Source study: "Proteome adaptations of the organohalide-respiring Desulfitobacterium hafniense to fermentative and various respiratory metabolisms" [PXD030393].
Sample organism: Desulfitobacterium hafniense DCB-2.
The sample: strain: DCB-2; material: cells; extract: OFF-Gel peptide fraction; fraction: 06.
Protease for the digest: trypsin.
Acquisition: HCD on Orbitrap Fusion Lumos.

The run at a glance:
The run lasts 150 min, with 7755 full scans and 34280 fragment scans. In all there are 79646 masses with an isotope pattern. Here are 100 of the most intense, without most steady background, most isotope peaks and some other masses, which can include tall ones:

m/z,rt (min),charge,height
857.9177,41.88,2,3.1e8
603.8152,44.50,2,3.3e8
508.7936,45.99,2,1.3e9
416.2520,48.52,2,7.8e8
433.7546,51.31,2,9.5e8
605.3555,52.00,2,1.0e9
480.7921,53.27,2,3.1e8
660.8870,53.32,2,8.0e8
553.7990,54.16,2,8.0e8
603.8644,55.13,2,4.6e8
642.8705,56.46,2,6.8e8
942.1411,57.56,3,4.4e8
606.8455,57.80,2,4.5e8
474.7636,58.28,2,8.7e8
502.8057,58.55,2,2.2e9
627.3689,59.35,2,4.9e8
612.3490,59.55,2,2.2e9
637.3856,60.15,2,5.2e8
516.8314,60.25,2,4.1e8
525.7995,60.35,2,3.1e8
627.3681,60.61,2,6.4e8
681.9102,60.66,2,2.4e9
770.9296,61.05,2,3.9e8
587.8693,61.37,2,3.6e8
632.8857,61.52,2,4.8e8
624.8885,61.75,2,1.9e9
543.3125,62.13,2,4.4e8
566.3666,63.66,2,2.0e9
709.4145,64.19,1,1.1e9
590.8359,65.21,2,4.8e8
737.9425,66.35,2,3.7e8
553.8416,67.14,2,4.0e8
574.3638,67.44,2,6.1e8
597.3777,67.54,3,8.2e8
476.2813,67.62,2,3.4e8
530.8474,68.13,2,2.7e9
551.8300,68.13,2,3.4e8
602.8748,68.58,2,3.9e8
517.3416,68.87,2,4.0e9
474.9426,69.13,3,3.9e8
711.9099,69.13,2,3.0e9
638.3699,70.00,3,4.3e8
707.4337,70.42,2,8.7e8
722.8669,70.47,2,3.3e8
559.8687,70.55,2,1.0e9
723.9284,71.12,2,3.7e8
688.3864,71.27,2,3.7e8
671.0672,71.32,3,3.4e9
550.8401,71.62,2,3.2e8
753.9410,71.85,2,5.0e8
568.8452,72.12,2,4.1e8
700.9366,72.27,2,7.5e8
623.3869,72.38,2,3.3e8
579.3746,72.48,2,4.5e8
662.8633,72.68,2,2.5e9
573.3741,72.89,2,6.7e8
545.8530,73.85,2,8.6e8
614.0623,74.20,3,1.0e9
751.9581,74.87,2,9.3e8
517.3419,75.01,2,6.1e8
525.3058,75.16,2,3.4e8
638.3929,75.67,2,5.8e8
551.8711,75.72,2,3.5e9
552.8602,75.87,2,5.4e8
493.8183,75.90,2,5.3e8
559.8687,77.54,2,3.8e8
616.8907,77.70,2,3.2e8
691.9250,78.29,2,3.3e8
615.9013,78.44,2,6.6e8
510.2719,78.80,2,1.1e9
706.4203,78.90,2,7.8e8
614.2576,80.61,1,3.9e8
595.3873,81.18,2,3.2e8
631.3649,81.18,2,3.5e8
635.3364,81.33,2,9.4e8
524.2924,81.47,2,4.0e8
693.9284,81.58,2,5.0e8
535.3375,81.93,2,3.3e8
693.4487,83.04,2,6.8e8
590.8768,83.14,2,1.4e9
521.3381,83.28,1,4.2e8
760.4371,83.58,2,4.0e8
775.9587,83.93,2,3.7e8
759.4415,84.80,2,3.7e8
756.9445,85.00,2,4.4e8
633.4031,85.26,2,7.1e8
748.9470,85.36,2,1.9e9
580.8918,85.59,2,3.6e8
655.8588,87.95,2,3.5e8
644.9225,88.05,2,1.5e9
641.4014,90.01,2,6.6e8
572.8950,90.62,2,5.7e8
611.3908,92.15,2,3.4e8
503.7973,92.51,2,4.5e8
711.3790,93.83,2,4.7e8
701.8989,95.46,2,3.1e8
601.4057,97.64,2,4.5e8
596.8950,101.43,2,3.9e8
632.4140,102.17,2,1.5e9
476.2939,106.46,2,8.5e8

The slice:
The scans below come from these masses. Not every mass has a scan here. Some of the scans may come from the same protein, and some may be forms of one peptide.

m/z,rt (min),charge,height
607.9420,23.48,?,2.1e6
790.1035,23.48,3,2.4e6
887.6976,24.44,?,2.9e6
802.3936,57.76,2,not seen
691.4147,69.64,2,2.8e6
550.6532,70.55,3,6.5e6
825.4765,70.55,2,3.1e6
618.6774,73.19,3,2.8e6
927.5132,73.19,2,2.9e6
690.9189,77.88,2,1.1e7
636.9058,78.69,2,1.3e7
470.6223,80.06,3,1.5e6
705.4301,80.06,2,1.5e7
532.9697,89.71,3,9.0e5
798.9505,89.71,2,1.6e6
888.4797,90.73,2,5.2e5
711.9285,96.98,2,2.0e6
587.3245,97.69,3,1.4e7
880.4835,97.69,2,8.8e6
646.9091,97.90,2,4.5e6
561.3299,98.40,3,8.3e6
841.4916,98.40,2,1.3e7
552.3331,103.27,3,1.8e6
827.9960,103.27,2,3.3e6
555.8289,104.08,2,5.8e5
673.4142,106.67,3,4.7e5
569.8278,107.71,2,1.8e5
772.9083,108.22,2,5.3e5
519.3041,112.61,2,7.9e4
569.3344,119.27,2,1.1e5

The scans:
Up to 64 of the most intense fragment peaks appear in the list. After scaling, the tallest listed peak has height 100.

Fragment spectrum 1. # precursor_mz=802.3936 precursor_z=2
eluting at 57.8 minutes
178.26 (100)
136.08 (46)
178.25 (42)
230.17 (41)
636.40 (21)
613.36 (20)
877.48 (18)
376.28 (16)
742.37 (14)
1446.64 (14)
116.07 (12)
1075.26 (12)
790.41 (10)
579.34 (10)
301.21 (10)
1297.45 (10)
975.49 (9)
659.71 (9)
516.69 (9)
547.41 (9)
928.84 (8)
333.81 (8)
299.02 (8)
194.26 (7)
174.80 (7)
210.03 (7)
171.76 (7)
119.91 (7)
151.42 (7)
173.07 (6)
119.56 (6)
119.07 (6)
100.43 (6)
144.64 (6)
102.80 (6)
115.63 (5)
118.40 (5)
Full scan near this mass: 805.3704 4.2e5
Candidates: none found

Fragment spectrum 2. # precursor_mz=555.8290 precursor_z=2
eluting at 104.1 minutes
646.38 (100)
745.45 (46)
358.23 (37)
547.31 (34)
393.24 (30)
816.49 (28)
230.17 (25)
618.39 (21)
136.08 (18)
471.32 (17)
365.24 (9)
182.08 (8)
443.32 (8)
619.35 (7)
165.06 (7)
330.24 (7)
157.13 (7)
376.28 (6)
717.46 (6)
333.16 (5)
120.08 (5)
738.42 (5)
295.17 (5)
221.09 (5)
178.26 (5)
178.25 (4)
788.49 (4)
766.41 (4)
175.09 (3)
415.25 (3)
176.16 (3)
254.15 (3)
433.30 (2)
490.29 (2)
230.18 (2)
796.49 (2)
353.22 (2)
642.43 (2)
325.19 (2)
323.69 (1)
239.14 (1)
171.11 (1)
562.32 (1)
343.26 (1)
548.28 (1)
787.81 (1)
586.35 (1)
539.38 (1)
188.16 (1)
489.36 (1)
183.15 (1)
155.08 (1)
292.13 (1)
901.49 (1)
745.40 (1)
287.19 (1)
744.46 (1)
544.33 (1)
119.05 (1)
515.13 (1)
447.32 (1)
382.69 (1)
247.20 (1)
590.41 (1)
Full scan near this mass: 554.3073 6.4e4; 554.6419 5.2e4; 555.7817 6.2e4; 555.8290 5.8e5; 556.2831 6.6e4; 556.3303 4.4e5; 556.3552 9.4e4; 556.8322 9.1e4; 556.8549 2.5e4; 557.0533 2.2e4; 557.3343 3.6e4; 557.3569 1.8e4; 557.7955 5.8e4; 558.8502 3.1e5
Candidates:
- (+229.16)-YPGVVAIY (confidence 99%)
From: Aconitate hydratase domain protein (Dhaf_1133, B8FZW9)
Annotation:
| m/z | ion |
|---|---|
| 182.08 | y1 |
| 295.17 | y2 |
| 393.24 | b1 |
| 490.29 | b2 |
| 547.31 | b3 |
| 646.38 | b4 |
| 745.45 | b5 |
| 816.49 | b6 |
| 365.24 | a1 |
| 618.39 | a4 |
| 717.46 | a5 |
| 788.49 | a6 |
| 155.08 | int(PG) |
| 171.11 | int(VA) |
| 254.15 | int(PGV) |
| 353.22 | int(PGVV) |
| 136.08 | Imm-Y |
| 230.17 | intact tag |

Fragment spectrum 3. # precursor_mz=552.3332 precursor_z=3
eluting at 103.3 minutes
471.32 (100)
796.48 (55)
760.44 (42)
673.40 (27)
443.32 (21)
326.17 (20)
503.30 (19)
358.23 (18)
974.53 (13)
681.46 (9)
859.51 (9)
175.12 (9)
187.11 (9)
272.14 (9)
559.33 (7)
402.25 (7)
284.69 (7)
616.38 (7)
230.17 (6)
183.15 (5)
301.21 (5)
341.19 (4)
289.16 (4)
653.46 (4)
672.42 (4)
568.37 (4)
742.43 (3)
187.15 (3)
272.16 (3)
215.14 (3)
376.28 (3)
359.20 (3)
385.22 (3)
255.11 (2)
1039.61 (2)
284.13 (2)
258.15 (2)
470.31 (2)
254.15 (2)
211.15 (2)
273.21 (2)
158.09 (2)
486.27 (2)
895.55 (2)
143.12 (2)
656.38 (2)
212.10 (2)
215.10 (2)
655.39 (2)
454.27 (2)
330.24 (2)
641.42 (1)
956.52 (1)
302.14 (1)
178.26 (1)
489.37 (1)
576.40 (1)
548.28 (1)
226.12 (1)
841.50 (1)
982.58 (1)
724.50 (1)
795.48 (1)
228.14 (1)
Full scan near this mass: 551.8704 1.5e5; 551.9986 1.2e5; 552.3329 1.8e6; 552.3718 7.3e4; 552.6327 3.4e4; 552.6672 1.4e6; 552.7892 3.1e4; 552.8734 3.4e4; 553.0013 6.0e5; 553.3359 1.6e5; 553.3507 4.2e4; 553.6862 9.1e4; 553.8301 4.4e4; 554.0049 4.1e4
Candidates:
- (+229.16)-AGLPIDVSGLTINR (confidence 99%)
From: Acetyl-CoA acetyltransferase (Dhaf_4531, B8FWN4)
Annotation:
| m/z | ion |
|---|---|
| 175.12 | y1 |
| 289.16 | y2 |
| 402.25 | y3 |
| 503.30 | y4 |
| 616.38 | y5 |
| 673.40 | y6 |
| 760.44 | y7 |
| 859.51 | y8 |
| 974.53 | y9 |
| 301.21 | b1 |
| 358.23 | b2 |
| 471.32 | b3 |
| 568.37 | b4 |
| 681.46 | b5 |
| 796.48 | b6 |
| 895.55 | b7 |
| 982.58 | b8 |
| 1039.61 | b9 |
| 158.09 | y1-NH3 |
| 272.14 | y2-NH3 |
| 385.22 | y3-NH3 |
| 486.27 | y4-NH3 |
| 655.39 | y6-H2O |
| 656.38 | y6-NH3 |
| 742.43 | y7-H2O |
| 841.50 | y8-H2O |
| 956.52 | y9-H2O |
| 273.21 | a1 |
| 330.24 | a2 |
| 443.32 | a3 |
| 653.46 | a5 |
| 183.15 | int(LP-CO) |
| 187.11 | int(VS) |
| 187.15 | int(LT-CO) |
| 211.15 | int(LP) |
| 215.10 | int(DV) |
| 215.14 | int(LT) |
| 228.14 | int(IN) |
| 254.15 | int(GLT-H2O) |
| 258.15 | int(SGL) |
| 272.16 | int(GLT) |
| 284.13 | int(DVS-H2O) |
| 302.14 | int(DVS) |
| 326.17 | int(PID) |
| 359.20 | int(SGLT) |
| 230.17 | intact tag |

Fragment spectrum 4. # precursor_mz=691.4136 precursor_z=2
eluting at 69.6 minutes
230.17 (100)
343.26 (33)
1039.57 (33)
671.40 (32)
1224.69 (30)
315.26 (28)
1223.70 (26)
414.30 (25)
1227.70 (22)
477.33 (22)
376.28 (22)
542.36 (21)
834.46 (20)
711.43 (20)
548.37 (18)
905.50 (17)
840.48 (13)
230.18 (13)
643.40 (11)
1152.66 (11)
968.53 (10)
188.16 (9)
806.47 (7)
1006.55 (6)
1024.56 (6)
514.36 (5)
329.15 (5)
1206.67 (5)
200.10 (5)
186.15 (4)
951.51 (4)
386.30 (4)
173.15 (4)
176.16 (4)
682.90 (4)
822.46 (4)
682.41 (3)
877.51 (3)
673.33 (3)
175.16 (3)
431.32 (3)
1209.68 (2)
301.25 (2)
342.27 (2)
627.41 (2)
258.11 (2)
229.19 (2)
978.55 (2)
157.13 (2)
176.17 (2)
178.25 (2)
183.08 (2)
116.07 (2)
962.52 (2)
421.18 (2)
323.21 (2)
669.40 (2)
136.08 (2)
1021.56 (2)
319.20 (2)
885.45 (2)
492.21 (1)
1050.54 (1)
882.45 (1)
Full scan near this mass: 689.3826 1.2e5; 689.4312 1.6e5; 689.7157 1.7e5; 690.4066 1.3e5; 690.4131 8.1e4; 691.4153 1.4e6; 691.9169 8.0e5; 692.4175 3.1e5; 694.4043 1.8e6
Candidates:
- (+229.16)-IAQEYATK(+229.16) (confidence 99%)
From: Aconitate hydratase domain protein (Dhaf_1133, B8FZW9)
Annotation:
| m/z | ion |
|---|---|
| 376.28 | y1 |
| 477.33 | y2 |
| 548.37 | y3 |
| 711.43 | y4 |
| 840.48 | y5 |
| 968.53 | y6 |
| 1039.57 | y7 |
| 343.26 | b1 |
| 414.30 | b2 |
| 542.36 | b3 |
| 671.40 | b4 |
| 834.46 | b5 |
| 905.50 | b6 |
| 1006.55 | b7 |
| 822.46 | y5-H2O |
| 951.51 | y6-NH3 |
| 1021.56 | y7-H2O |
| 315.26 | a1 |
| 386.30 | a2 |
| 514.36 | a3 |
| 643.40 | a4 |
| 806.47 | a5 |
| 877.51 | a6 |
| 978.55 | a7 |
| 682.41 | prec-H2O²⁺ |
| 682.90 | prec-NH3²⁺ |
| 200.10 | int(AQ) |
| 258.11 | int(QE) |
| 329.15 | int(AQE) |
| 421.18 | int(QEY) |
| 492.21 | int(AQEY) |
| 136.08 | Imm-Y |
| 230.17 | intact tag |

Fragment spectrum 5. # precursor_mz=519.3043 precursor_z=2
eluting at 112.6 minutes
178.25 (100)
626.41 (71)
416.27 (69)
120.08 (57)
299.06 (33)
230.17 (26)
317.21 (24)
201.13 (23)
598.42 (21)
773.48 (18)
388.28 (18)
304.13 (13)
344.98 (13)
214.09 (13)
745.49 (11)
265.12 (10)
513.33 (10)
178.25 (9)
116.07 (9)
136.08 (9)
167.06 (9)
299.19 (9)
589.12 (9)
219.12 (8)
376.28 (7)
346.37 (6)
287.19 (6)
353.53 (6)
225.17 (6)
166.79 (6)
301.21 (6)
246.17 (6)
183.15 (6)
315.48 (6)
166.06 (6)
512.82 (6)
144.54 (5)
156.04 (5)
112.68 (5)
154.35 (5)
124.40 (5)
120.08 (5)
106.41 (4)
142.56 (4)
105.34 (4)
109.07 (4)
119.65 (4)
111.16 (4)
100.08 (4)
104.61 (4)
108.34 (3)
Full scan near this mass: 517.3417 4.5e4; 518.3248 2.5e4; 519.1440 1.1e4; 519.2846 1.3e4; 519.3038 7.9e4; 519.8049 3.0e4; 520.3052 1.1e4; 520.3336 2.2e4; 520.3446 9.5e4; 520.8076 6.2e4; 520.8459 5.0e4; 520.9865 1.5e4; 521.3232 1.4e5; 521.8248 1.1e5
Candidates:
- (+229.16)-SVPLFM(+15.99)V (confidence 98%)
From: Methyltransferase type 11 (Dhaf_0334, B8G0Y2)
Annotation:
| m/z | ion |
|---|---|
| 265.12 | y2 |
| 317.21 | b1 |
| 416.27 | b2 |
| 513.33 | b3 |
| 626.41 | b4 |
| 773.48 | b5 |
| 100.08 | y1-H2O |
| 201.13 | y2-CH4SO |
| 388.28 | a2 |
| 598.42 | a4 |
| 745.49 | a5 |
| 120.08 | Imm-F |
| 230.17 | intact tag |

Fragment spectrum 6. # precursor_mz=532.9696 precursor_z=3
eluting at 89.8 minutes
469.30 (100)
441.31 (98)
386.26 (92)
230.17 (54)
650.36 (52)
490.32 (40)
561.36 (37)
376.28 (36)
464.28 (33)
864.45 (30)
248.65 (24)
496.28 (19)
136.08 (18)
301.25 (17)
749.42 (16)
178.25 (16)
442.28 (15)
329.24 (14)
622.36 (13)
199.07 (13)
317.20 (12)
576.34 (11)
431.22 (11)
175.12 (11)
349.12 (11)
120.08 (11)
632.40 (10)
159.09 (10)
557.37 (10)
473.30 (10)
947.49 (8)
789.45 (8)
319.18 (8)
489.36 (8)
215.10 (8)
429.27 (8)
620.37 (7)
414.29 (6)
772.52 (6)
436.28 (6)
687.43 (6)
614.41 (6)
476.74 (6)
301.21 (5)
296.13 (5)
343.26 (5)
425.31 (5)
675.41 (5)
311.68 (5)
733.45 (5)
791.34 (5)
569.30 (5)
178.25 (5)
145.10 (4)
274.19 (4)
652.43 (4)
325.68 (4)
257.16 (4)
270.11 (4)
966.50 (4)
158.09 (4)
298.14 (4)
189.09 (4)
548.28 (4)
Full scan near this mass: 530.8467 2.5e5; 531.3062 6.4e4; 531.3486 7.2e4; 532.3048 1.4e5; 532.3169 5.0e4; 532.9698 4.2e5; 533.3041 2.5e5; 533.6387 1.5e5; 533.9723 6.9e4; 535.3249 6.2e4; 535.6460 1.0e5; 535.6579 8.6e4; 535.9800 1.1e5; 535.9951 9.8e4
Candidates:
- (+229.16)-SFWVDTAANK(+229.16) (confidence 99%)
From: Large ribosomal subunit protein uL23 (rplW, B8G1W8)
Annotation:
| m/z | ion |
|---|---|
| 376.28 | y1 |
| 490.32 | y2 |
| 561.36 | y3 |
| 632.40 | y4 |
| 733.45 | y5 |
| 317.20 | b1 |
| 464.28 | b2 |
| 650.36 | b3 |
| 749.42 | b4 |
| 864.45 | b5 |
| 473.30 | y2-NH3 |
| 947.49 | b6-H2O |
| 436.28 | a2 |
| 622.36 | a3 |
| 120.08 | Imm-F |
| 159.09 | Imm-W |
| 230.17 | intact tag |

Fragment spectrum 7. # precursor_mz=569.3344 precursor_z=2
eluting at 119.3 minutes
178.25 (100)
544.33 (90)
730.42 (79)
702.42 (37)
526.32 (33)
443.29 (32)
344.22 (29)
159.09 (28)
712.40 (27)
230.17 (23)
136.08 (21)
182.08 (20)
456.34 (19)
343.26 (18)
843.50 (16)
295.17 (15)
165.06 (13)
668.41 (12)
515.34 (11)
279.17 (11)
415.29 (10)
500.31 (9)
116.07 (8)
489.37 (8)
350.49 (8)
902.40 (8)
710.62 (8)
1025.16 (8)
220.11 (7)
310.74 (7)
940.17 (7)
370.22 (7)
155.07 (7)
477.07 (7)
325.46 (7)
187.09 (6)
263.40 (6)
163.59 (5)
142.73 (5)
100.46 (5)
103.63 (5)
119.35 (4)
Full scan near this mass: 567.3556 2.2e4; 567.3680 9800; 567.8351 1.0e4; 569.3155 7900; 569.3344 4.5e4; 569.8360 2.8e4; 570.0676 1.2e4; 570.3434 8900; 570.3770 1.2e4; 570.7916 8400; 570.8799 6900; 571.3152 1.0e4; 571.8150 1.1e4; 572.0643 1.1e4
Candidates:
- (+229.16)-NVTWILY (confidence 99%)
From: Methyltransferase type 11 (Dhaf_0334, B8G0Y2)
Annotation:
| m/z | ion |
|---|---|
| 182.08 | y1 |
| 295.17 | y2 |
| 344.22 | b1 |
| 443.29 | b2 |
| 544.33 | b3 |
| 730.42 | b4 |
| 843.50 | b5 |
| 526.32 | b3-H2O |
| 712.40 | b4-H2O |
| 415.29 | a2 |
| 702.42 | a4 |
| 136.08 | Imm-Y |
| 159.09 | Imm-W |
| 230.17 | intact tag |

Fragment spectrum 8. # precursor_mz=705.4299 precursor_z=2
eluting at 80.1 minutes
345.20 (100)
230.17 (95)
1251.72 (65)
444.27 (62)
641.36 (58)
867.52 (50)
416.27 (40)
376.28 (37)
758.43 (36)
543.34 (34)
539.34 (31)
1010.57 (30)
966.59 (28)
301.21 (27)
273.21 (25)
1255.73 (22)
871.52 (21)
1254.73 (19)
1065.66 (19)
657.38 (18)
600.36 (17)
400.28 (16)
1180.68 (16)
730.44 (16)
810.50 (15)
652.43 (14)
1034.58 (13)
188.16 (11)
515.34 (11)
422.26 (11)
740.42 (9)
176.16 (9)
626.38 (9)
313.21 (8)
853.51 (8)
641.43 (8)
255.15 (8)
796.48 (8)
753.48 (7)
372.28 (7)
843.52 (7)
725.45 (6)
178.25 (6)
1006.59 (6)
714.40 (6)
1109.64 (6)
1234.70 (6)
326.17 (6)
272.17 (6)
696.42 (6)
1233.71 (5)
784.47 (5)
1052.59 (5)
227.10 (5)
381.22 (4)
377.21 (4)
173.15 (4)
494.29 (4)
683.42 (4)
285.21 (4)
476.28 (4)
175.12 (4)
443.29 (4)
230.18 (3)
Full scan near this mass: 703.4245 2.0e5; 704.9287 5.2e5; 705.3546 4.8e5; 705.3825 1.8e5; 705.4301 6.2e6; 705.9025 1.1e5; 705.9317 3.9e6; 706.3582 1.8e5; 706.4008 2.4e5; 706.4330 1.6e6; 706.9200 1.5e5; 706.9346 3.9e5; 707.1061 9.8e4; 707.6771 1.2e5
Candidates:
- (+229.16)-DVVGGTLYK(+229.16) (confidence 99%)
From: 4Fe-4S ferredoxin iron-sulfur binding domain protein (Dhaf_4270, B8FUK5)
Annotation:
| m/z | ion |
|---|---|
| 376.28 | y1 |
| 539.34 | y2 |
| 652.43 | y3 |
| 753.48 | y4 |
| 810.50 | y5 |
| 867.52 | y6 |
| 966.59 | y7 |
| 1065.66 | y8 |
| 345.20 | b1 |
| 444.27 | b2 |
| 543.34 | b3 |
| 600.36 | b4 |
| 657.38 | b5 |
| 758.43 | b6 |
| 871.52 | b7 |
| 1034.58 | b8 |
| 740.42 | b6-H2O |
| 853.51 | b7-H2O |
| 416.27 | a2 |
| 515.34 | a3 |
| 730.44 | a6 |
| 843.52 | a7 |
| 1006.59 | a8 |
| 696.42 | prec-H2O²⁺ |
| 230.17 | intact tag |

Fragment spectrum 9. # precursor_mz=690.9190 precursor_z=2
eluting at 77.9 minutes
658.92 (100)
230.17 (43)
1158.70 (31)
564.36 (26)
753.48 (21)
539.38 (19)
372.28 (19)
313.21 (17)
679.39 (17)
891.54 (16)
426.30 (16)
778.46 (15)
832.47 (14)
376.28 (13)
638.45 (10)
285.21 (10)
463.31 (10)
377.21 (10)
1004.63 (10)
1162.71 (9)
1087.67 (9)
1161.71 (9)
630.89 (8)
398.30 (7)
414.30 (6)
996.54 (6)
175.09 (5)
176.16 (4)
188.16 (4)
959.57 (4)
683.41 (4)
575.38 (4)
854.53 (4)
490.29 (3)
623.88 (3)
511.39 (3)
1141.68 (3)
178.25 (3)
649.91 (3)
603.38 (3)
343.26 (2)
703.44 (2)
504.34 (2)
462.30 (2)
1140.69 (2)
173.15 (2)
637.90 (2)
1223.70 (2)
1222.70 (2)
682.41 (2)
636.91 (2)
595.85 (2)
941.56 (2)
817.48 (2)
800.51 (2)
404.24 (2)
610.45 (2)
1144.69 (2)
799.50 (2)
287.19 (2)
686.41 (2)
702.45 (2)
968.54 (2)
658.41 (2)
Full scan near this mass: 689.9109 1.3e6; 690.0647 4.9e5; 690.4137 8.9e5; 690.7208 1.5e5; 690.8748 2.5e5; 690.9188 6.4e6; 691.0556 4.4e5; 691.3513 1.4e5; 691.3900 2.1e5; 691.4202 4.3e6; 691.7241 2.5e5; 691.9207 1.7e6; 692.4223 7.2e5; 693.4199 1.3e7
Candidates:
- (+229.16)-M(+15.99)ILVDTSK(+229.16) (confidence 99%)
From: 4Fe-4S ferredoxin iron-sulfur binding domain protein (Dhaf_4270, B8FUK5)
Annotation:
| m/z | ion |
|---|---|
| 376.28 | y1 |
| 463.31 | y2 |
| 564.36 | y3 |
| 679.39 | y4 |
| 778.46 | y5 |
| 891.54 | y6 |
| 1004.63 | y7 |
| 377.21 | b1 |
| 490.29 | b2 |
| 603.38 | b3 |
| 702.45 | b4 |
| 817.48 | b5 |
| 426.30 | b2-CH4SO |
| 539.38 | b3-CH4SO |
| 638.45 | b4-CH4SO |
| 753.48 | b5-CH4SO |
| 854.53 | b6-CH4SO |
| 941.56 | b7-CH4SO |
| 462.30 | a2 |
| 658.92 | prec-CH4SO²⁺ |
| 230.17 | intact tag |

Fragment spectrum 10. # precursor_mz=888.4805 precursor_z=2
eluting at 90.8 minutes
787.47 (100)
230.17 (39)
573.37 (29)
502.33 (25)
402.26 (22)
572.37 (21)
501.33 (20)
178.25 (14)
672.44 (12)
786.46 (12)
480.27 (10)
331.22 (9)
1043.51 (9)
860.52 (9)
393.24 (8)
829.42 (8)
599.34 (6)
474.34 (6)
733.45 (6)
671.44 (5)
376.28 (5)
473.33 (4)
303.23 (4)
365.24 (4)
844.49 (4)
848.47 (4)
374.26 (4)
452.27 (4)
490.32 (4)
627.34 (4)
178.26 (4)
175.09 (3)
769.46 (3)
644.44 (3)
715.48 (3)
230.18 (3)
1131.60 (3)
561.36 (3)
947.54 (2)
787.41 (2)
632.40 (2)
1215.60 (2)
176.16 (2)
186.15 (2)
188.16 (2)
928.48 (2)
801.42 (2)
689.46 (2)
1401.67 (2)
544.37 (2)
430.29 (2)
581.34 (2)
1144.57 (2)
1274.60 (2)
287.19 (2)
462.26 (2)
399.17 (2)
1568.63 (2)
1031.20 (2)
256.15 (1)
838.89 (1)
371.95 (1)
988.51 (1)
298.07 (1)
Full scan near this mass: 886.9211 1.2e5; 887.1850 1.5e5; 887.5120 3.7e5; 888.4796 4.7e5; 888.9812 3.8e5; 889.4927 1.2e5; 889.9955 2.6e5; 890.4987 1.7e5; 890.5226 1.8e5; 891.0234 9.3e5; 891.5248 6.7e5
Against scan 6, this peptide measures about 179.06 Da heavier. The peaks in common include that scan's y1, y2, y3, y4 and y5. Moved by the same mass: scan 6's b3 to 829.42 (b4 here), b4 to 928.48 (b5 here), b5 to 1043.51 (b6 here).
Candidates:
- (+229.16)-YSFW(+15.99)VDTAANK(+229.16) (confidence 90%)
From: Large ribosomal subunit protein uL23 (rplW, B8G1W8)
Annotation:
| m/z | ion |
|---|---|
| 376.28 | y1 |
| 490.32 | y2 |
| 561.36 | y3 |
| 632.40 | y4 |
| 733.45 | y5 |
| 848.47 | y6 |
| 947.54 | y7 |
| 393.24 | b1 |
| 480.27 | b2 |
| 627.34 | b3 |
| 829.42 | b4 |
| 928.48 | b5 |
| 1043.51 | b6 |
| 1144.57 | b7 |
| 1215.60 | b8 |
| 1131.60 | y8-H2O |
| 462.26 | b2-H2O |
| 365.24 | a1 |
| 452.27 | a2 |
| 599.34 | a3 |
| 801.42 | a4 |
| 230.17 | intact tag |

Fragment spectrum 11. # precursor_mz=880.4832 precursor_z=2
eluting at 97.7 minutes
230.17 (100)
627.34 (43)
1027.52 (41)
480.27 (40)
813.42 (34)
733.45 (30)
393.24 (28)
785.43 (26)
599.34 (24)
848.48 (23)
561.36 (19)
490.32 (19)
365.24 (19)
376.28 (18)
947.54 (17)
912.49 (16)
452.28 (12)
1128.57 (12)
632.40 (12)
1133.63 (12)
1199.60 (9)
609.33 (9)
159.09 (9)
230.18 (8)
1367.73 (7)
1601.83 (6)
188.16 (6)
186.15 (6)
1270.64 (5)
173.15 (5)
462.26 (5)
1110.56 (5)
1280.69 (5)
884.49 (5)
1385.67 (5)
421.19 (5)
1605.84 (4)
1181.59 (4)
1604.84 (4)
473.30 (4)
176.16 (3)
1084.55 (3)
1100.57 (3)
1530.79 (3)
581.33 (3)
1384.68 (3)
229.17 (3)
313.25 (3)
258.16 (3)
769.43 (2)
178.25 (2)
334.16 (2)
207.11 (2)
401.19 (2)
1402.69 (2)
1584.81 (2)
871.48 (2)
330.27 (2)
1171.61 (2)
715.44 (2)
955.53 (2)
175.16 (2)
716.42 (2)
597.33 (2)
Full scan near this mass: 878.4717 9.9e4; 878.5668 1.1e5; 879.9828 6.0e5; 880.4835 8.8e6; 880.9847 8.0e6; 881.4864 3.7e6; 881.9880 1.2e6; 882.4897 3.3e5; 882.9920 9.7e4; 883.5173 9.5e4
Compared with scan 10, the neutral mass is about 15.99 Da lighter. The peaks in common include that scan's b3, y1, y2, y3, y4, y5, y6 and y7. Shifted by that mass: scan 10's b4 to 813.42, b5 to 912.49, b6 to 1027.52, b7 to 1128.57, b8 to 1199.60.
Candidates:
- (+229.16)-YSFWVDTAANK(+229.16) (confidence 99%)
From: Large ribosomal subunit protein uL23 (rplW, B8G1W8)
Annotation:
| m/z | ion |
|---|---|
| 376.28 | y1 |
| 490.32 | y2 |
| 561.36 | y3 |
| 632.40 | y4 |
| 733.45 | y5 |
| 848.48 | y6 |
| 947.54 | y7 |
| 1133.63 | y8 |
| 1280.69 | y9 |
| 1367.73 | y10 |
| 393.24 | b1 |
| 480.27 | b2 |
| 627.34 | b3 |
| 813.42 | b4 |
| 912.49 | b5 |
| 1027.52 | b6 |
| 1128.57 | b7 |
| 1199.60 | b8 |
| 1270.64 | b9 |
| 1384.68 | b10 |
| 473.30 | y2-NH3 |
| 715.44 | y5-H2O |
| 716.42 | y5-NH3 |
| 462.26 | b2-H2O |
| 609.33 | b3-H2O |
| 1110.56 | b7-H2O |
| 1181.59 | b8-H2O |
| 365.24 | a1 |
| 452.28 | a2 |
| 599.34 | a3 |
| 785.43 | a4 |
| 884.49 | a5 |
| 1100.57 | a7 |
| 1171.61 | a8 |
| 871.48 | prec-H2O²⁺ |
| 334.16 | int(FW) |
| 401.19 | int(WVD) |
| 421.19 | int(SFW) |
| 159.09 | Imm-W |
| 230.17 | intact tag |

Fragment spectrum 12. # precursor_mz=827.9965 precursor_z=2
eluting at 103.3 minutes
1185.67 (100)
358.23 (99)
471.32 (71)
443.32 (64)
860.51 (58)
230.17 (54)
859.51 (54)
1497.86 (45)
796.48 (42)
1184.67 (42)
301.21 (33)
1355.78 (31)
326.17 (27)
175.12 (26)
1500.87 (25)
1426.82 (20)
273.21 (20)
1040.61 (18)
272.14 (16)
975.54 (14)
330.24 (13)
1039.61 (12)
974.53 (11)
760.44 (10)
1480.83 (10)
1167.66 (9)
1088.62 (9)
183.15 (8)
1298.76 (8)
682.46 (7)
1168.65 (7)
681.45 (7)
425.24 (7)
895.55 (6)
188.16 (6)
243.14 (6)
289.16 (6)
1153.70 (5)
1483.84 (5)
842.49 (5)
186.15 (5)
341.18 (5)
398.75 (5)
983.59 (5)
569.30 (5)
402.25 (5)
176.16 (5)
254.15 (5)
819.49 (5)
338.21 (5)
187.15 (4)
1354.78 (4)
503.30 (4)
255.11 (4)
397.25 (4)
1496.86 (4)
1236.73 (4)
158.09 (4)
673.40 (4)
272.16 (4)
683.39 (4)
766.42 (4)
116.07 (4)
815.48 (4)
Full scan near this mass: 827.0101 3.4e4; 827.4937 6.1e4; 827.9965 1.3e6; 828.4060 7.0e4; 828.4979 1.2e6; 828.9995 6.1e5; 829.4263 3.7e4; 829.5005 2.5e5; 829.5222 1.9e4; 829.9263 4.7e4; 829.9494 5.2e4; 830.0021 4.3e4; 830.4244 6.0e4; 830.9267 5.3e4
Same neutral mass as scan 3, in a different charge state and at about the same time. Shared peaks include scan 3's y1, y2, y3, y4, y6, y7, y8 and y9.
Candidates:
- (+229.16)-AGLPIDVSGLTINR (confidence 99%)
From: Acetyl-CoA acetyltransferase (Dhaf_4531, B8FWN4)
Annotation:
| m/z | ion |
|---|---|
| 175.12 | y1 |
| 289.16 | y2 |
| 402.25 | y3 |
| 503.30 | y4 |
| 673.40 | y6 |
| 760.44 | y7 |
| 859.51 | y8 |
| 974.53 | y9 |
| 1184.67 | y11 |
| 1354.78 | y13 |
| 301.21 | b1 |
| 358.23 | b2 |
| 471.32 | b3 |
| 681.45 | b5 |
| 796.48 | b6 |
| 895.55 | b7 |
| 1039.61 | b9 |
| 158.09 | y1-NH3 |
| 272.14 | y2-NH3 |
| 273.21 | a1 |
| 330.24 | a2 |
| 443.32 | a3 |
| 254.15 | int(GLT-H2O) |
| 272.16 | int(GLT) |
| 326.17 | int(PID) |
| 425.24 | int(PIDV) |
| 569.30 | int(PIDVSG) |
| 230.17 | intact tag |
| 860.51 | y8 M+1 |

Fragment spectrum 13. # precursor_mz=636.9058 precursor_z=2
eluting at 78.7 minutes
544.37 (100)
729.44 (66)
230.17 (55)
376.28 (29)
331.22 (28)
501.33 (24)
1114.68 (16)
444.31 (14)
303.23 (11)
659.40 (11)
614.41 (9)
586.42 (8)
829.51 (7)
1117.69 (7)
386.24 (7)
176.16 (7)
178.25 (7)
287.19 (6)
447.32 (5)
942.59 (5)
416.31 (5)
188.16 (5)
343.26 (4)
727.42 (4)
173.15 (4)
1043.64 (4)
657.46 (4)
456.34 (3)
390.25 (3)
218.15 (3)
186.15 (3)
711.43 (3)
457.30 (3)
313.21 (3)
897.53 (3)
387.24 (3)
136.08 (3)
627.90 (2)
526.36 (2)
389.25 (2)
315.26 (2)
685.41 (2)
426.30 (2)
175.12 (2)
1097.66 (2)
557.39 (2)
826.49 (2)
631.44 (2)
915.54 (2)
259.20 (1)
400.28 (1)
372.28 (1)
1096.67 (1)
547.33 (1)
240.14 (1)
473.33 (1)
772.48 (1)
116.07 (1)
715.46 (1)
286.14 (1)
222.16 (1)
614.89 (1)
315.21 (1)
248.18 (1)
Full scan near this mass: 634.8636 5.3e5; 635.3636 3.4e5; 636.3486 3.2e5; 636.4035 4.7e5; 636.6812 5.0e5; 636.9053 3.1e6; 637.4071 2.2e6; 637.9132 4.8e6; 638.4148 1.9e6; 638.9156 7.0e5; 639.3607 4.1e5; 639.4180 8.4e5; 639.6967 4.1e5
Candidates:
- (+229.16)-TLGIDPAK(+229.16) (confidence 99%)
From: Acetyl-CoA acetyltransferase (Dhaf_4531, B8FWN4)
Annotation:
| m/z | ion |
|---|---|
| 376.28 | y1 |
| 447.32 | y2 |
| 544.37 | y3 |
| 659.40 | y4 |
| 772.48 | y5 |
| 829.51 | y6 |
| 942.59 | y7 |
| 331.22 | b1 |
| 444.31 | b2 |
| 501.33 | b3 |
| 614.41 | b4 |
| 729.44 | b5 |
| 826.49 | b6 |
| 897.53 | b7 |
| 526.36 | y3-H2O |
| 426.30 | b2-H2O |
| 711.43 | b5-H2O |
| 303.23 | a1 |
| 416.31 | a2 |
| 473.33 | a3 |
| 586.42 | a4 |
| 627.90 | prec-H2O²⁺ |
| 286.14 | int(GID) |
| 230.17 | intact tag |

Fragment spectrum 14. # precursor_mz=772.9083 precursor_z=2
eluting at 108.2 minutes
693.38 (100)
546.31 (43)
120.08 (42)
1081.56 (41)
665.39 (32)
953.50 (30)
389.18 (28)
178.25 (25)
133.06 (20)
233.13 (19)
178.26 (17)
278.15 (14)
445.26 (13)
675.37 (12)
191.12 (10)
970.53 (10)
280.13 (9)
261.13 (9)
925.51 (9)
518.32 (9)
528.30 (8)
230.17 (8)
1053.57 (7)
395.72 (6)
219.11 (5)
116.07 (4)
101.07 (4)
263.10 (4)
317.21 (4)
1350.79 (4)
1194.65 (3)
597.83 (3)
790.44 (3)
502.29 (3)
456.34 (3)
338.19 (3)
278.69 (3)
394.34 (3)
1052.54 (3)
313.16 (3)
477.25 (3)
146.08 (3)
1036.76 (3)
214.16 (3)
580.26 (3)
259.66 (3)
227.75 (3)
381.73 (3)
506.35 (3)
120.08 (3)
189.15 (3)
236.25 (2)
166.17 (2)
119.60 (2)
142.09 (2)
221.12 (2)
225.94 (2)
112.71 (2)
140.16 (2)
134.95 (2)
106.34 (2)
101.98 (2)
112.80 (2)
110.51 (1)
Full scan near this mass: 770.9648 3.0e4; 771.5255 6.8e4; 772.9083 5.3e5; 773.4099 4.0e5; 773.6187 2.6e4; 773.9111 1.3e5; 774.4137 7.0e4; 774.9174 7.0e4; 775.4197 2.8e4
Candidates:
- (+229.16)-SQTFPYQIAFN (confidence 99%)
From: Aspartate-semialdehyde dehydrogenase (asd, B8FQZ0)
Annotation:
| m/z | ion |
|---|---|
| 133.06 | y1 |
| 280.13 | y2 |
| 317.21 | b1 |
| 445.26 | b2 |
| 546.31 | b3 |
| 693.38 | b4 |
| 790.44 | b5 |
| 953.50 | b6 |
| 1081.56 | b7 |
| 1194.65 | b8 |
| 263.10 | y2-NH3 |
| 528.30 | b3-H2O |
| 675.37 | b4-H2O |
| 518.32 | a3 |
| 665.39 | a4 |
| 925.51 | a6 |
| 1053.57 | a7 |
| 191.12 | int(AF-CO) |
| 219.11 | int(AF) |
| 233.13 | int(PY-CO) |
| 261.13 | int(PY) |
| 389.18 | int(PYQ) |
| 101.07 | Imm-Q |
| 120.08 | Imm-F |
| 230.17 | intact tag |

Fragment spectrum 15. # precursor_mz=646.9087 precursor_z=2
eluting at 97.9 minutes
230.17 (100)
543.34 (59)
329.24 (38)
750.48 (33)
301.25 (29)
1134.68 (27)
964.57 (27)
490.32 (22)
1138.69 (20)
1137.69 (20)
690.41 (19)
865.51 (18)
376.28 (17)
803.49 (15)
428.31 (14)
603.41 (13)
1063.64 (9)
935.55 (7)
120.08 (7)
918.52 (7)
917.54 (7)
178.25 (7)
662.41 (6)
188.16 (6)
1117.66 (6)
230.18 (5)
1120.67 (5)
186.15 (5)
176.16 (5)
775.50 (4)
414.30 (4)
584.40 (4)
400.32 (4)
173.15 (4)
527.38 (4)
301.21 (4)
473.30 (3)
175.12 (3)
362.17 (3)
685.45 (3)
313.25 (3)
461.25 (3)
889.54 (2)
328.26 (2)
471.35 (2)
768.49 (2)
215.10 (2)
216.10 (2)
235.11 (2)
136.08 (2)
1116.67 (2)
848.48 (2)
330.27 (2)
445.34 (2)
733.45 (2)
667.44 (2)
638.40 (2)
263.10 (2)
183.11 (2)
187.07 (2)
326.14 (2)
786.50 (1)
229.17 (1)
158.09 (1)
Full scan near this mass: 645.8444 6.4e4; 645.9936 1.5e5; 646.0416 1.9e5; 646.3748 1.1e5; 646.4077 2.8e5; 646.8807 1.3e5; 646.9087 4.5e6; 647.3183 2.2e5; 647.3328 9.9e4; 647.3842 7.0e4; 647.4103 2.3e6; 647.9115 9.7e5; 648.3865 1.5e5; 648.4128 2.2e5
Candidates:
- (+229.16)-VVDFLNK(+229.16) (confidence 99%)
From: DUF4264 domain-containing protein (Dhaf_2979, B8FYS9)
Annotation:
| m/z | ion |
|---|---|
| 376.28 | y1 |
| 490.32 | y2 |
| 603.41 | y3 |
| 750.48 | y4 |
| 865.51 | y5 |
| 964.57 | y6 |
| 329.24 | b1 |
| 428.31 | b2 |
| 543.34 | b3 |
| 690.41 | b4 |
| 803.49 | b5 |
| 917.54 | b6 |
| 473.30 | y2-NH3 |
| 733.45 | y4-NH3 |
| 848.48 | y5-NH3 |
| 301.25 | a1 |
| 400.32 | a2 |
| 662.41 | a4 |
| 775.50 | a5 |
| 889.54 | a6 |
| 638.40 | prec-NH3²⁺ |
| 215.10 | int(VD) |
| 235.11 | int(DF-CO) |
| 263.10 | int(DF) |
| 362.17 | int(VDF) |
| 120.08 | Imm-F |
| 230.17 | intact tag |

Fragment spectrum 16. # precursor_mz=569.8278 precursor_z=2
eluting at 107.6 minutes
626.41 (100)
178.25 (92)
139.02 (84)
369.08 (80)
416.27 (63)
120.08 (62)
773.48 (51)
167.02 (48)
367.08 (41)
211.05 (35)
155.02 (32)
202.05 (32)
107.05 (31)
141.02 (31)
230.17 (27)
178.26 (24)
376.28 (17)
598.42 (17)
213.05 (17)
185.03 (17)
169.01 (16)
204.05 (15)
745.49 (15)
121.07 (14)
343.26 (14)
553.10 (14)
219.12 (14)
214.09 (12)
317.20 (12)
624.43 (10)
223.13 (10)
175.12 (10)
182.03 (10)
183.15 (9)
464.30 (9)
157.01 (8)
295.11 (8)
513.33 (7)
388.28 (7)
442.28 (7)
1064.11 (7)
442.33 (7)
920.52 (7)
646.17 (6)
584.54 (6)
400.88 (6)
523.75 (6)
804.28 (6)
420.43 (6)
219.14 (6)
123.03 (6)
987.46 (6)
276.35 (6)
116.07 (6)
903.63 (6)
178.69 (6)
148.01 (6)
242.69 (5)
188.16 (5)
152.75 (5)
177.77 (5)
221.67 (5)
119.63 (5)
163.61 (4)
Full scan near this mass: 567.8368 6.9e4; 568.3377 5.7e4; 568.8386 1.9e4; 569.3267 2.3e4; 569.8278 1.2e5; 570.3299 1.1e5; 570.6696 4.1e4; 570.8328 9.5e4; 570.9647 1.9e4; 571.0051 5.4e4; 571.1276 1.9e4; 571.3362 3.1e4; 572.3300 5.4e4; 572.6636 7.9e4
Compared with scan 5, the neutral mass is about 101.05 Da heavier. Recurring here: scan 5's b1, b2, b3, b4 and b5.
Candidates:
- (+229.16)-SVPLFM(+15.99)VT (confidence 99%)
From: Methyltransferase type 11 (Dhaf_0334, B8G0Y2)
Annotation:
| m/z | ion |
|---|---|
| 219.14 | y2 |
| 317.20 | b1 |
| 416.27 | b2 |
| 513.33 | b3 |
| 626.41 | b4 |
| 773.48 | b5 |
| 920.52 | b6 |
| 388.28 | a2 |
| 598.42 | a4 |
| 745.49 | a5 |
| 120.08 | Imm-F |
| 230.17 | intact tag |

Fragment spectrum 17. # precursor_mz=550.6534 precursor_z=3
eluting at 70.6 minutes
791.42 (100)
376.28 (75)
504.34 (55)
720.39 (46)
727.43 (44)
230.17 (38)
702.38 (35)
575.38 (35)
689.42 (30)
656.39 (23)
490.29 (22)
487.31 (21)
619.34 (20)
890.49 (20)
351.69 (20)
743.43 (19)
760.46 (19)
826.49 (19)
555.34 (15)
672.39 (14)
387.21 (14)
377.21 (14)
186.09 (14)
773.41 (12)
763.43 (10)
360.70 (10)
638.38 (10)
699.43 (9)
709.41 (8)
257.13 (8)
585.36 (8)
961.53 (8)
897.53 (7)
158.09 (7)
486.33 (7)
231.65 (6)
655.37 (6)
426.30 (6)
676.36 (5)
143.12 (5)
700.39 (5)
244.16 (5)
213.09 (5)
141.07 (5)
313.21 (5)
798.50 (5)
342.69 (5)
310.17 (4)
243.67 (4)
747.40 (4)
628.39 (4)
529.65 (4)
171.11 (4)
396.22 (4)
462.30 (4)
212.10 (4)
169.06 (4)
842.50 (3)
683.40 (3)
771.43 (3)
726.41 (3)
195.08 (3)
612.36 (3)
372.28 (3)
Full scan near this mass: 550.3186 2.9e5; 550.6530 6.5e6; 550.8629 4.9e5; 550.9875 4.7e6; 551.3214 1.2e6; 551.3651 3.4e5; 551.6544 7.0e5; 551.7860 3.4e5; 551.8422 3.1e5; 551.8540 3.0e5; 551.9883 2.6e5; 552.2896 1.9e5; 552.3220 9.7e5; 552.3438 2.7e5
Candidates:
- (+229.16)-M(+15.99)IETAVANAQK(+229.16) (confidence 99%)
From: Methyltransferase type 11 (Dhaf_0334, B8G0Y2)
Annotation:
| m/z | ion |
|---|---|
| 376.28 | y1 |
| 504.34 | y2 |
| 575.38 | y3 |
| 689.42 | y4 |
| 760.46 | y5 |
| 377.21 | b1 |
| 490.29 | b2 |
| 619.34 | b3 |
| 720.39 | b4 |
| 791.42 | b5 |
| 890.49 | b6 |
| 961.53 | b7 |
| 486.33 | y2-H2O |
| 487.31 | y2-NH3 |
| 244.16 | y2-NH3²⁺ |
| 672.39 | y4-NH3 |
| 743.43 | y5-NH3 |
| 842.50 | y6-NH3 |
| 426.30 | b2-CH4SO |
| 555.34 | b3-CH4SO |
| 656.39 | b4-CH4SO |
| 702.38 | b4-H2O |
| 727.43 | b5-CH4SO |
| 773.41 | b5-H2O |
| 826.49 | b6-CH4SO |
| 897.53 | b7-CH4SO |
| 462.30 | a2 |
| 763.43 | a5 |
| 143.12 | int(AV-CO) |
| 158.09 | int(AN-CO) |
| 171.11 | int(AV) |
| 186.09 | int(AN) |
| 257.13 | int(ANA) |
| 230.17 | intact tag |

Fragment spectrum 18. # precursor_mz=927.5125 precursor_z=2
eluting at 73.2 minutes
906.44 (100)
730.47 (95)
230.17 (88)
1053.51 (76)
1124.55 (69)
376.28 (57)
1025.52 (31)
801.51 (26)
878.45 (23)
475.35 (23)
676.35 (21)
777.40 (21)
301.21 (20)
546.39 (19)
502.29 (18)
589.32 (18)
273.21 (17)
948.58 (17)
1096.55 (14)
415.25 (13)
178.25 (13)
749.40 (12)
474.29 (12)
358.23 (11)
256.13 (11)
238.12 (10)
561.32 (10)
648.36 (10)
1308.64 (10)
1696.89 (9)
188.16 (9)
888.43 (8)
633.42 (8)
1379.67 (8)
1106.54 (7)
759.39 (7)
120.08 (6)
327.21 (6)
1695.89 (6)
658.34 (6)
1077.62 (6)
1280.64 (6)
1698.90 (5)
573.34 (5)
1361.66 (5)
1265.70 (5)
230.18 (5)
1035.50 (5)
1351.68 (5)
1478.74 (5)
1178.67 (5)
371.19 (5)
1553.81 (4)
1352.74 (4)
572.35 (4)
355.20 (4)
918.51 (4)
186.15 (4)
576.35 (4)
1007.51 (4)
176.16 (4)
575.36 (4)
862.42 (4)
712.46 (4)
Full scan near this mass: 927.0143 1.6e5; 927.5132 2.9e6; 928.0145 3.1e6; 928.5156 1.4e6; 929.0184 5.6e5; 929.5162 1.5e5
Candidates:
- (+229.16)-AGGSSSTEFAPSAVK(+229.16) (confidence 99%)
From: Aspartate-semialdehyde dehydrogenase (asd, B8FQZ0)
Annotation:
| m/z | ion |
|---|---|
| 376.28 | y1 |
| 475.35 | y2 |
| 546.39 | y3 |
| 633.42 | y4 |
| 730.47 | y5 |
| 801.51 | y6 |
| 948.58 | y7 |
| 1077.62 | y8 |
| 1178.67 | y9 |
| 1265.70 | y10 |
| 1352.74 | y11 |
| 1553.81 | y14 |
| 301.21 | b1 |
| 358.23 | b2 |
| 415.25 | b3 |
| 502.29 | b4 |
| 589.32 | b5 |
| 676.35 | b6 |
| 777.40 | b7 |
| 906.44 | b8 |
| 1053.51 | b9 |
| 1124.55 | b10 |
| 1308.64 | b12 |
| 1379.67 | b13 |
| 1478.74 | b14 |
| 712.46 | y5-H2O |
| 658.34 | b6-H2O |
| 759.39 | b7-H2O |
| 888.43 | b8-H2O |
| 1035.50 | b9-H2O |
| 1106.54 | b10-H2O |
| 1361.66 | b13-H2O |
| 273.21 | a1 |
| 474.29 | a4 |
| 561.32 | a5 |
| 648.36 | a6 |
| 749.40 | a7 |
| 878.45 | a8 |
| 1025.52 | a9 |
| 1096.55 | a10 |
| 1280.64 | a12 |
| 1351.68 | a13 |
| 918.51 | prec-H2O²⁺ |
| 238.12 | int(APS-H2O) |
| 256.13 | int(APS) |
| 355.20 | int(PSAV) |
| 120.08 | Imm-F |
| 230.17 | intact tag |

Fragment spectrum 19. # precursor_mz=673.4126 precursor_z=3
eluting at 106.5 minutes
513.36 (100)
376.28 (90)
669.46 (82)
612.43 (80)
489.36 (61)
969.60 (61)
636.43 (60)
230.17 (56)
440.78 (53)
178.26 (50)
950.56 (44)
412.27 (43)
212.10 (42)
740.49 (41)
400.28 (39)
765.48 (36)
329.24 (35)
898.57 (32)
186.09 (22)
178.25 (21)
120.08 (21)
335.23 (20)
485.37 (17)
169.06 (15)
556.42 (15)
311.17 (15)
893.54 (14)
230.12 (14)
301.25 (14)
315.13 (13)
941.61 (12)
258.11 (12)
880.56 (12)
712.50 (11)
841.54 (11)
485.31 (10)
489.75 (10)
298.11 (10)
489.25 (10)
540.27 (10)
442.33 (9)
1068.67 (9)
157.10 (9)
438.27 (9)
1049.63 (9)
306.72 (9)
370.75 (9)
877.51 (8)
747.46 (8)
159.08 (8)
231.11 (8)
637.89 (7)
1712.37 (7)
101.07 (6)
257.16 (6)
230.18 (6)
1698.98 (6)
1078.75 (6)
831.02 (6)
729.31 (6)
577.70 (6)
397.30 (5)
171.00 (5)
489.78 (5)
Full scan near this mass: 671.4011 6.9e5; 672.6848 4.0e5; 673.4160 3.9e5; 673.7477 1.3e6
Candidates:
- (+229.16)-VAIVGATGAVGQEFLK(+229.16) (confidence 99%)
From: Aspartate-semialdehyde dehydrogenase (asd, B8FQZ0)
Annotation:
| m/z | ion |
|---|---|
| 376.28 | y1 |
| 489.36 | y2 |
| 636.43 | y3 |
| 765.48 | y4 |
| 893.54 | y5 |
| 950.56 | y6 |
| 1049.63 | y7 |
| 329.24 | b1 |
| 400.28 | b2 |
| 513.36 | b3 |
| 612.43 | b4 |
| 669.46 | b5 |
| 740.49 | b6 |
| 841.54 | b7 |
| 898.57 | b8 |
| 969.60 | b9 |
| 1068.67 | b10 |
| 747.46 | y4-H2O |
| 438.27 | y5-H2O²⁺ |
| 880.56 | b8-H2O |
| 301.25 | a1 |
| 485.37 | a3 |
| 712.50 | a6 |
| 941.61 | a9 |
| 157.10 | int(VG) |
| 159.08 | int(TG) |
| 186.09 | int(GQ) |
| 212.10 | int(GAT-H2O) |
| 230.12 | int(GAT) |
| 258.11 | int(QE) |
| 315.13 | int(GQE) |
| 101.07 | Imm-Q |
| 120.08 | Imm-F |
| 230.17 | intact tag |

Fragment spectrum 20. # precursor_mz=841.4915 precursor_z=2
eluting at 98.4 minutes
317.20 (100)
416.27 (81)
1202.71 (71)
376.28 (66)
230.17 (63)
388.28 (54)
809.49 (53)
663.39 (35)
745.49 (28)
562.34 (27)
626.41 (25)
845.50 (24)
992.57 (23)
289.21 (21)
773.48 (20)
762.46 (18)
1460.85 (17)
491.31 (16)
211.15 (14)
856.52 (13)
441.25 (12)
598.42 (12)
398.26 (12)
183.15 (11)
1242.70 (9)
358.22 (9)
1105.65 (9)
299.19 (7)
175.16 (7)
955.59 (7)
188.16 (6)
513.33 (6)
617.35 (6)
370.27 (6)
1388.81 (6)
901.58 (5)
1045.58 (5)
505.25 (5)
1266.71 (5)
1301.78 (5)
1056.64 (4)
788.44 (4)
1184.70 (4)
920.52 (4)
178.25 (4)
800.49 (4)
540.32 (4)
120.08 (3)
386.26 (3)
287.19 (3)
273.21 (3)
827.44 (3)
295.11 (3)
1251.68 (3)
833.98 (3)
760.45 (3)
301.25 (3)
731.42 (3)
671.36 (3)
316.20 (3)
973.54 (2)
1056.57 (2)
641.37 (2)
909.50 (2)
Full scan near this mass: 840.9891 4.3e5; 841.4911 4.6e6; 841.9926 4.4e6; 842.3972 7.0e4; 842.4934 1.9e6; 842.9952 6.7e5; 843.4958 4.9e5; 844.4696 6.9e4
Compared with scan 16, this peptide measures about 543.33 Da heavier. Shared peaks include scan 16's b1, b2, b3, b4, b5 and b6. Shifted by that mass: that scan's y2 to 762.46 (y5 here).
Candidates:
- (+229.16)-SVPLFM(+15.99)VTADK(+229.16) (confidence 99%)
From: Methyltransferase type 11 (Dhaf_0334, B8G0Y2)
Annotation:
| m/z | ion |
|---|---|
| 376.28 | y1 |
| 491.31 | y2 |
| 562.34 | y3 |
| 663.39 | y4 |
| 762.46 | y5 |
| 909.50 | y6 |
| 1056.57 | y7 |
| 1266.71 | y9 |
| 317.20 | b1 |
| 416.27 | b2 |
| 513.33 | b3 |
| 626.41 | b4 |
| 773.48 | b5 |
| 920.52 | b6 |
| 845.50 | y6-CH4SO |
| 992.57 | y7-CH4SO |
| 1105.65 | y8-CH4SO |
| 1202.71 | y9-CH4SO |
| 1301.78 | y10-CH4SO |
| 398.26 | b2-H2O |
| 856.52 | b6-CH4SO |
| 955.59 | b7-CH4SO |
| 1056.64 | b8-CH4SO |
| 1242.70 | b10-CH4SO |
| 289.21 | a1 |
| 388.28 | a2 |
| 598.42 | a4 |
| 745.49 | a5 |
| 809.49 | prec-CH4SO²⁺ |
| 183.15 | int(PL-CO) |
| 211.15 | int(PL) |
| 295.11 | int(FM(+15.99)) |
| 358.22 | int(PLF) |
| 505.25 | int(PLFM(+15.99)) |
| 120.08 | Imm-F |
| 230.17 | intact tag |

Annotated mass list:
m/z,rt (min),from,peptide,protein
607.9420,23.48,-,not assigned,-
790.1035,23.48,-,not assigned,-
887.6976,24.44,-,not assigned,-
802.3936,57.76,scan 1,not assigned,-
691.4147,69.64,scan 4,(+229.16)-IAQEYATK(+229.16),Aconitate hydratase domain protein (B8FZW9)
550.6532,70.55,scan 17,(+229.16)-M(+15.99)IETAVANAQK(+229.16),Methyltransferase type 11 (B8G0Y2)
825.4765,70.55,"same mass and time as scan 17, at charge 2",(+229.16)-M(+15.99)IETAVANAQK(+229.16),Methyltransferase type 11 (B8G0Y2)
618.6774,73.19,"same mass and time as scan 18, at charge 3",(+229.16)-AGGSSSTEFAPSAVK(+229.16),asd
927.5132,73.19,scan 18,(+229.16)-AGGSSSTEFAPSAVK(+229.16),asd
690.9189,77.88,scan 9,(+229.16)-M(+15.99)ILVDTSK(+229.16),4Fe-4S ferredoxin iron-sulfur binding domain protein (B8FUK5)
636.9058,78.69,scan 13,(+229.16)-TLGIDPAK(+229.16),Acetyl-CoA acetyltransferase (B8FWN4)
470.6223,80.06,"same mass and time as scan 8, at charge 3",(+229.16)-DVVGGTLYK(+229.16),4Fe-4S ferredoxin iron-sulfur binding domain protein (B8FUK5)
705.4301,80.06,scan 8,(+229.16)-DVVGGTLYK(+229.16),4Fe-4S ferredoxin iron-sulfur binding domain protein (B8FUK5)
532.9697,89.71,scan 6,(+229.16)-SFWVDTAANK(+229.16),rplW
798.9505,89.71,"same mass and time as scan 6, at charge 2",(+229.16)-SFWVDTAANK(+229.16),rplW
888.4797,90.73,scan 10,(+229.16)-YSFW(+15.99)VDTAANK(+229.16),rplW
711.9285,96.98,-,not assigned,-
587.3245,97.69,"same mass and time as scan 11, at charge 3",(+229.16)-YSFWVDTAANK(+229.16),rplW
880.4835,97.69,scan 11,(+229.16)-YSFWVDTAANK(+229.16),rplW
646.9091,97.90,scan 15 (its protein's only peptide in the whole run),(+229.16)-VVDFLNK(+229.16),DUF4264 domain-containing protein (B8FYS9) (rests on one peptide)
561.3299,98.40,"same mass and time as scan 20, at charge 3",(+229.16)-SVPLFM(+15.99)VTADK(+229.16),Methyltransferase type 11 (B8G0Y2)
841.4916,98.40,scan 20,(+229.16)-SVPLFM(+15.99)VTADK(+229.16),Methyltransferase type 11 (B8G0Y2)
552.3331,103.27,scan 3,(+229.16)-AGLPIDVSGLTINR,Acetyl-CoA acetyltransferase (B8FWN4)
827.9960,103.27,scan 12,(+229.16)-AGLPIDVSGLTINR,Acetyl-CoA acetyltransferase (B8FWN4)
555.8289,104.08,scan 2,(+229.16)-YPGVVAIY,Aconitate hydratase domain protein (B8FZW9)
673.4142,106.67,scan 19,(+229.16)-VAIVGATGAVGQEFLK(+229.16),asd
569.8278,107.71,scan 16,(+229.16)-SVPLFM(+15.99)VT,Methyltransferase type 11 (B8G0Y2)
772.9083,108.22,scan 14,(+229.16)-SQTFPYQIAFN,asd
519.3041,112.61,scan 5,(+229.16)-SVPLFM(+15.99)V,Methyltransferase type 11 (B8G0Y2)
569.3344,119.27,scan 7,(+229.16)-NVTWILY,Methyltransferase type 11 (B8G0Y2)

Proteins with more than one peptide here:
- Scans 2 and 4: 2 peptides of Aconitate hydratase domain protein (Dhaf_1133, B8FZW9). These scans cover residues 200-207 and 690-697 of its 783 residues.
- Scans 3, 12 and 13: 2 peptides of Acetyl-CoA acetyltransferase (Dhaf_4531, B8FWN4). These scans cover residues 76-89 and 321-328 of its 384 residues.
- Scans 5, 7, 16, 17 and 20: 5 peptides of Methyltransferase type 11 (Dhaf_0334, B8G0Y2). These scans cover residues 81-91, 120-126 and 240-250 of its 257 residues.
- Scans 6, 10 and 11: 2 peptides of Large ribosomal subunit protein uL23 (rplW, B8G1W8). These scans cover residues 26-36 of its 95 residues.
- Scans 8 and 9: 2 peptides of 4Fe-4S ferredoxin iron-sulfur binding domain protein (Dhaf_4270, B8FUK5). These scans cover residues 5-12 and 189-197 of its 271 residues.
- Scans 14, 18 and 19: 3 peptides of Aspartate-semialdehyde dehydrogenase (asd, B8FQZ0). These scans cover residues 4-19, 70-84 and 181-191 of its 329 residues.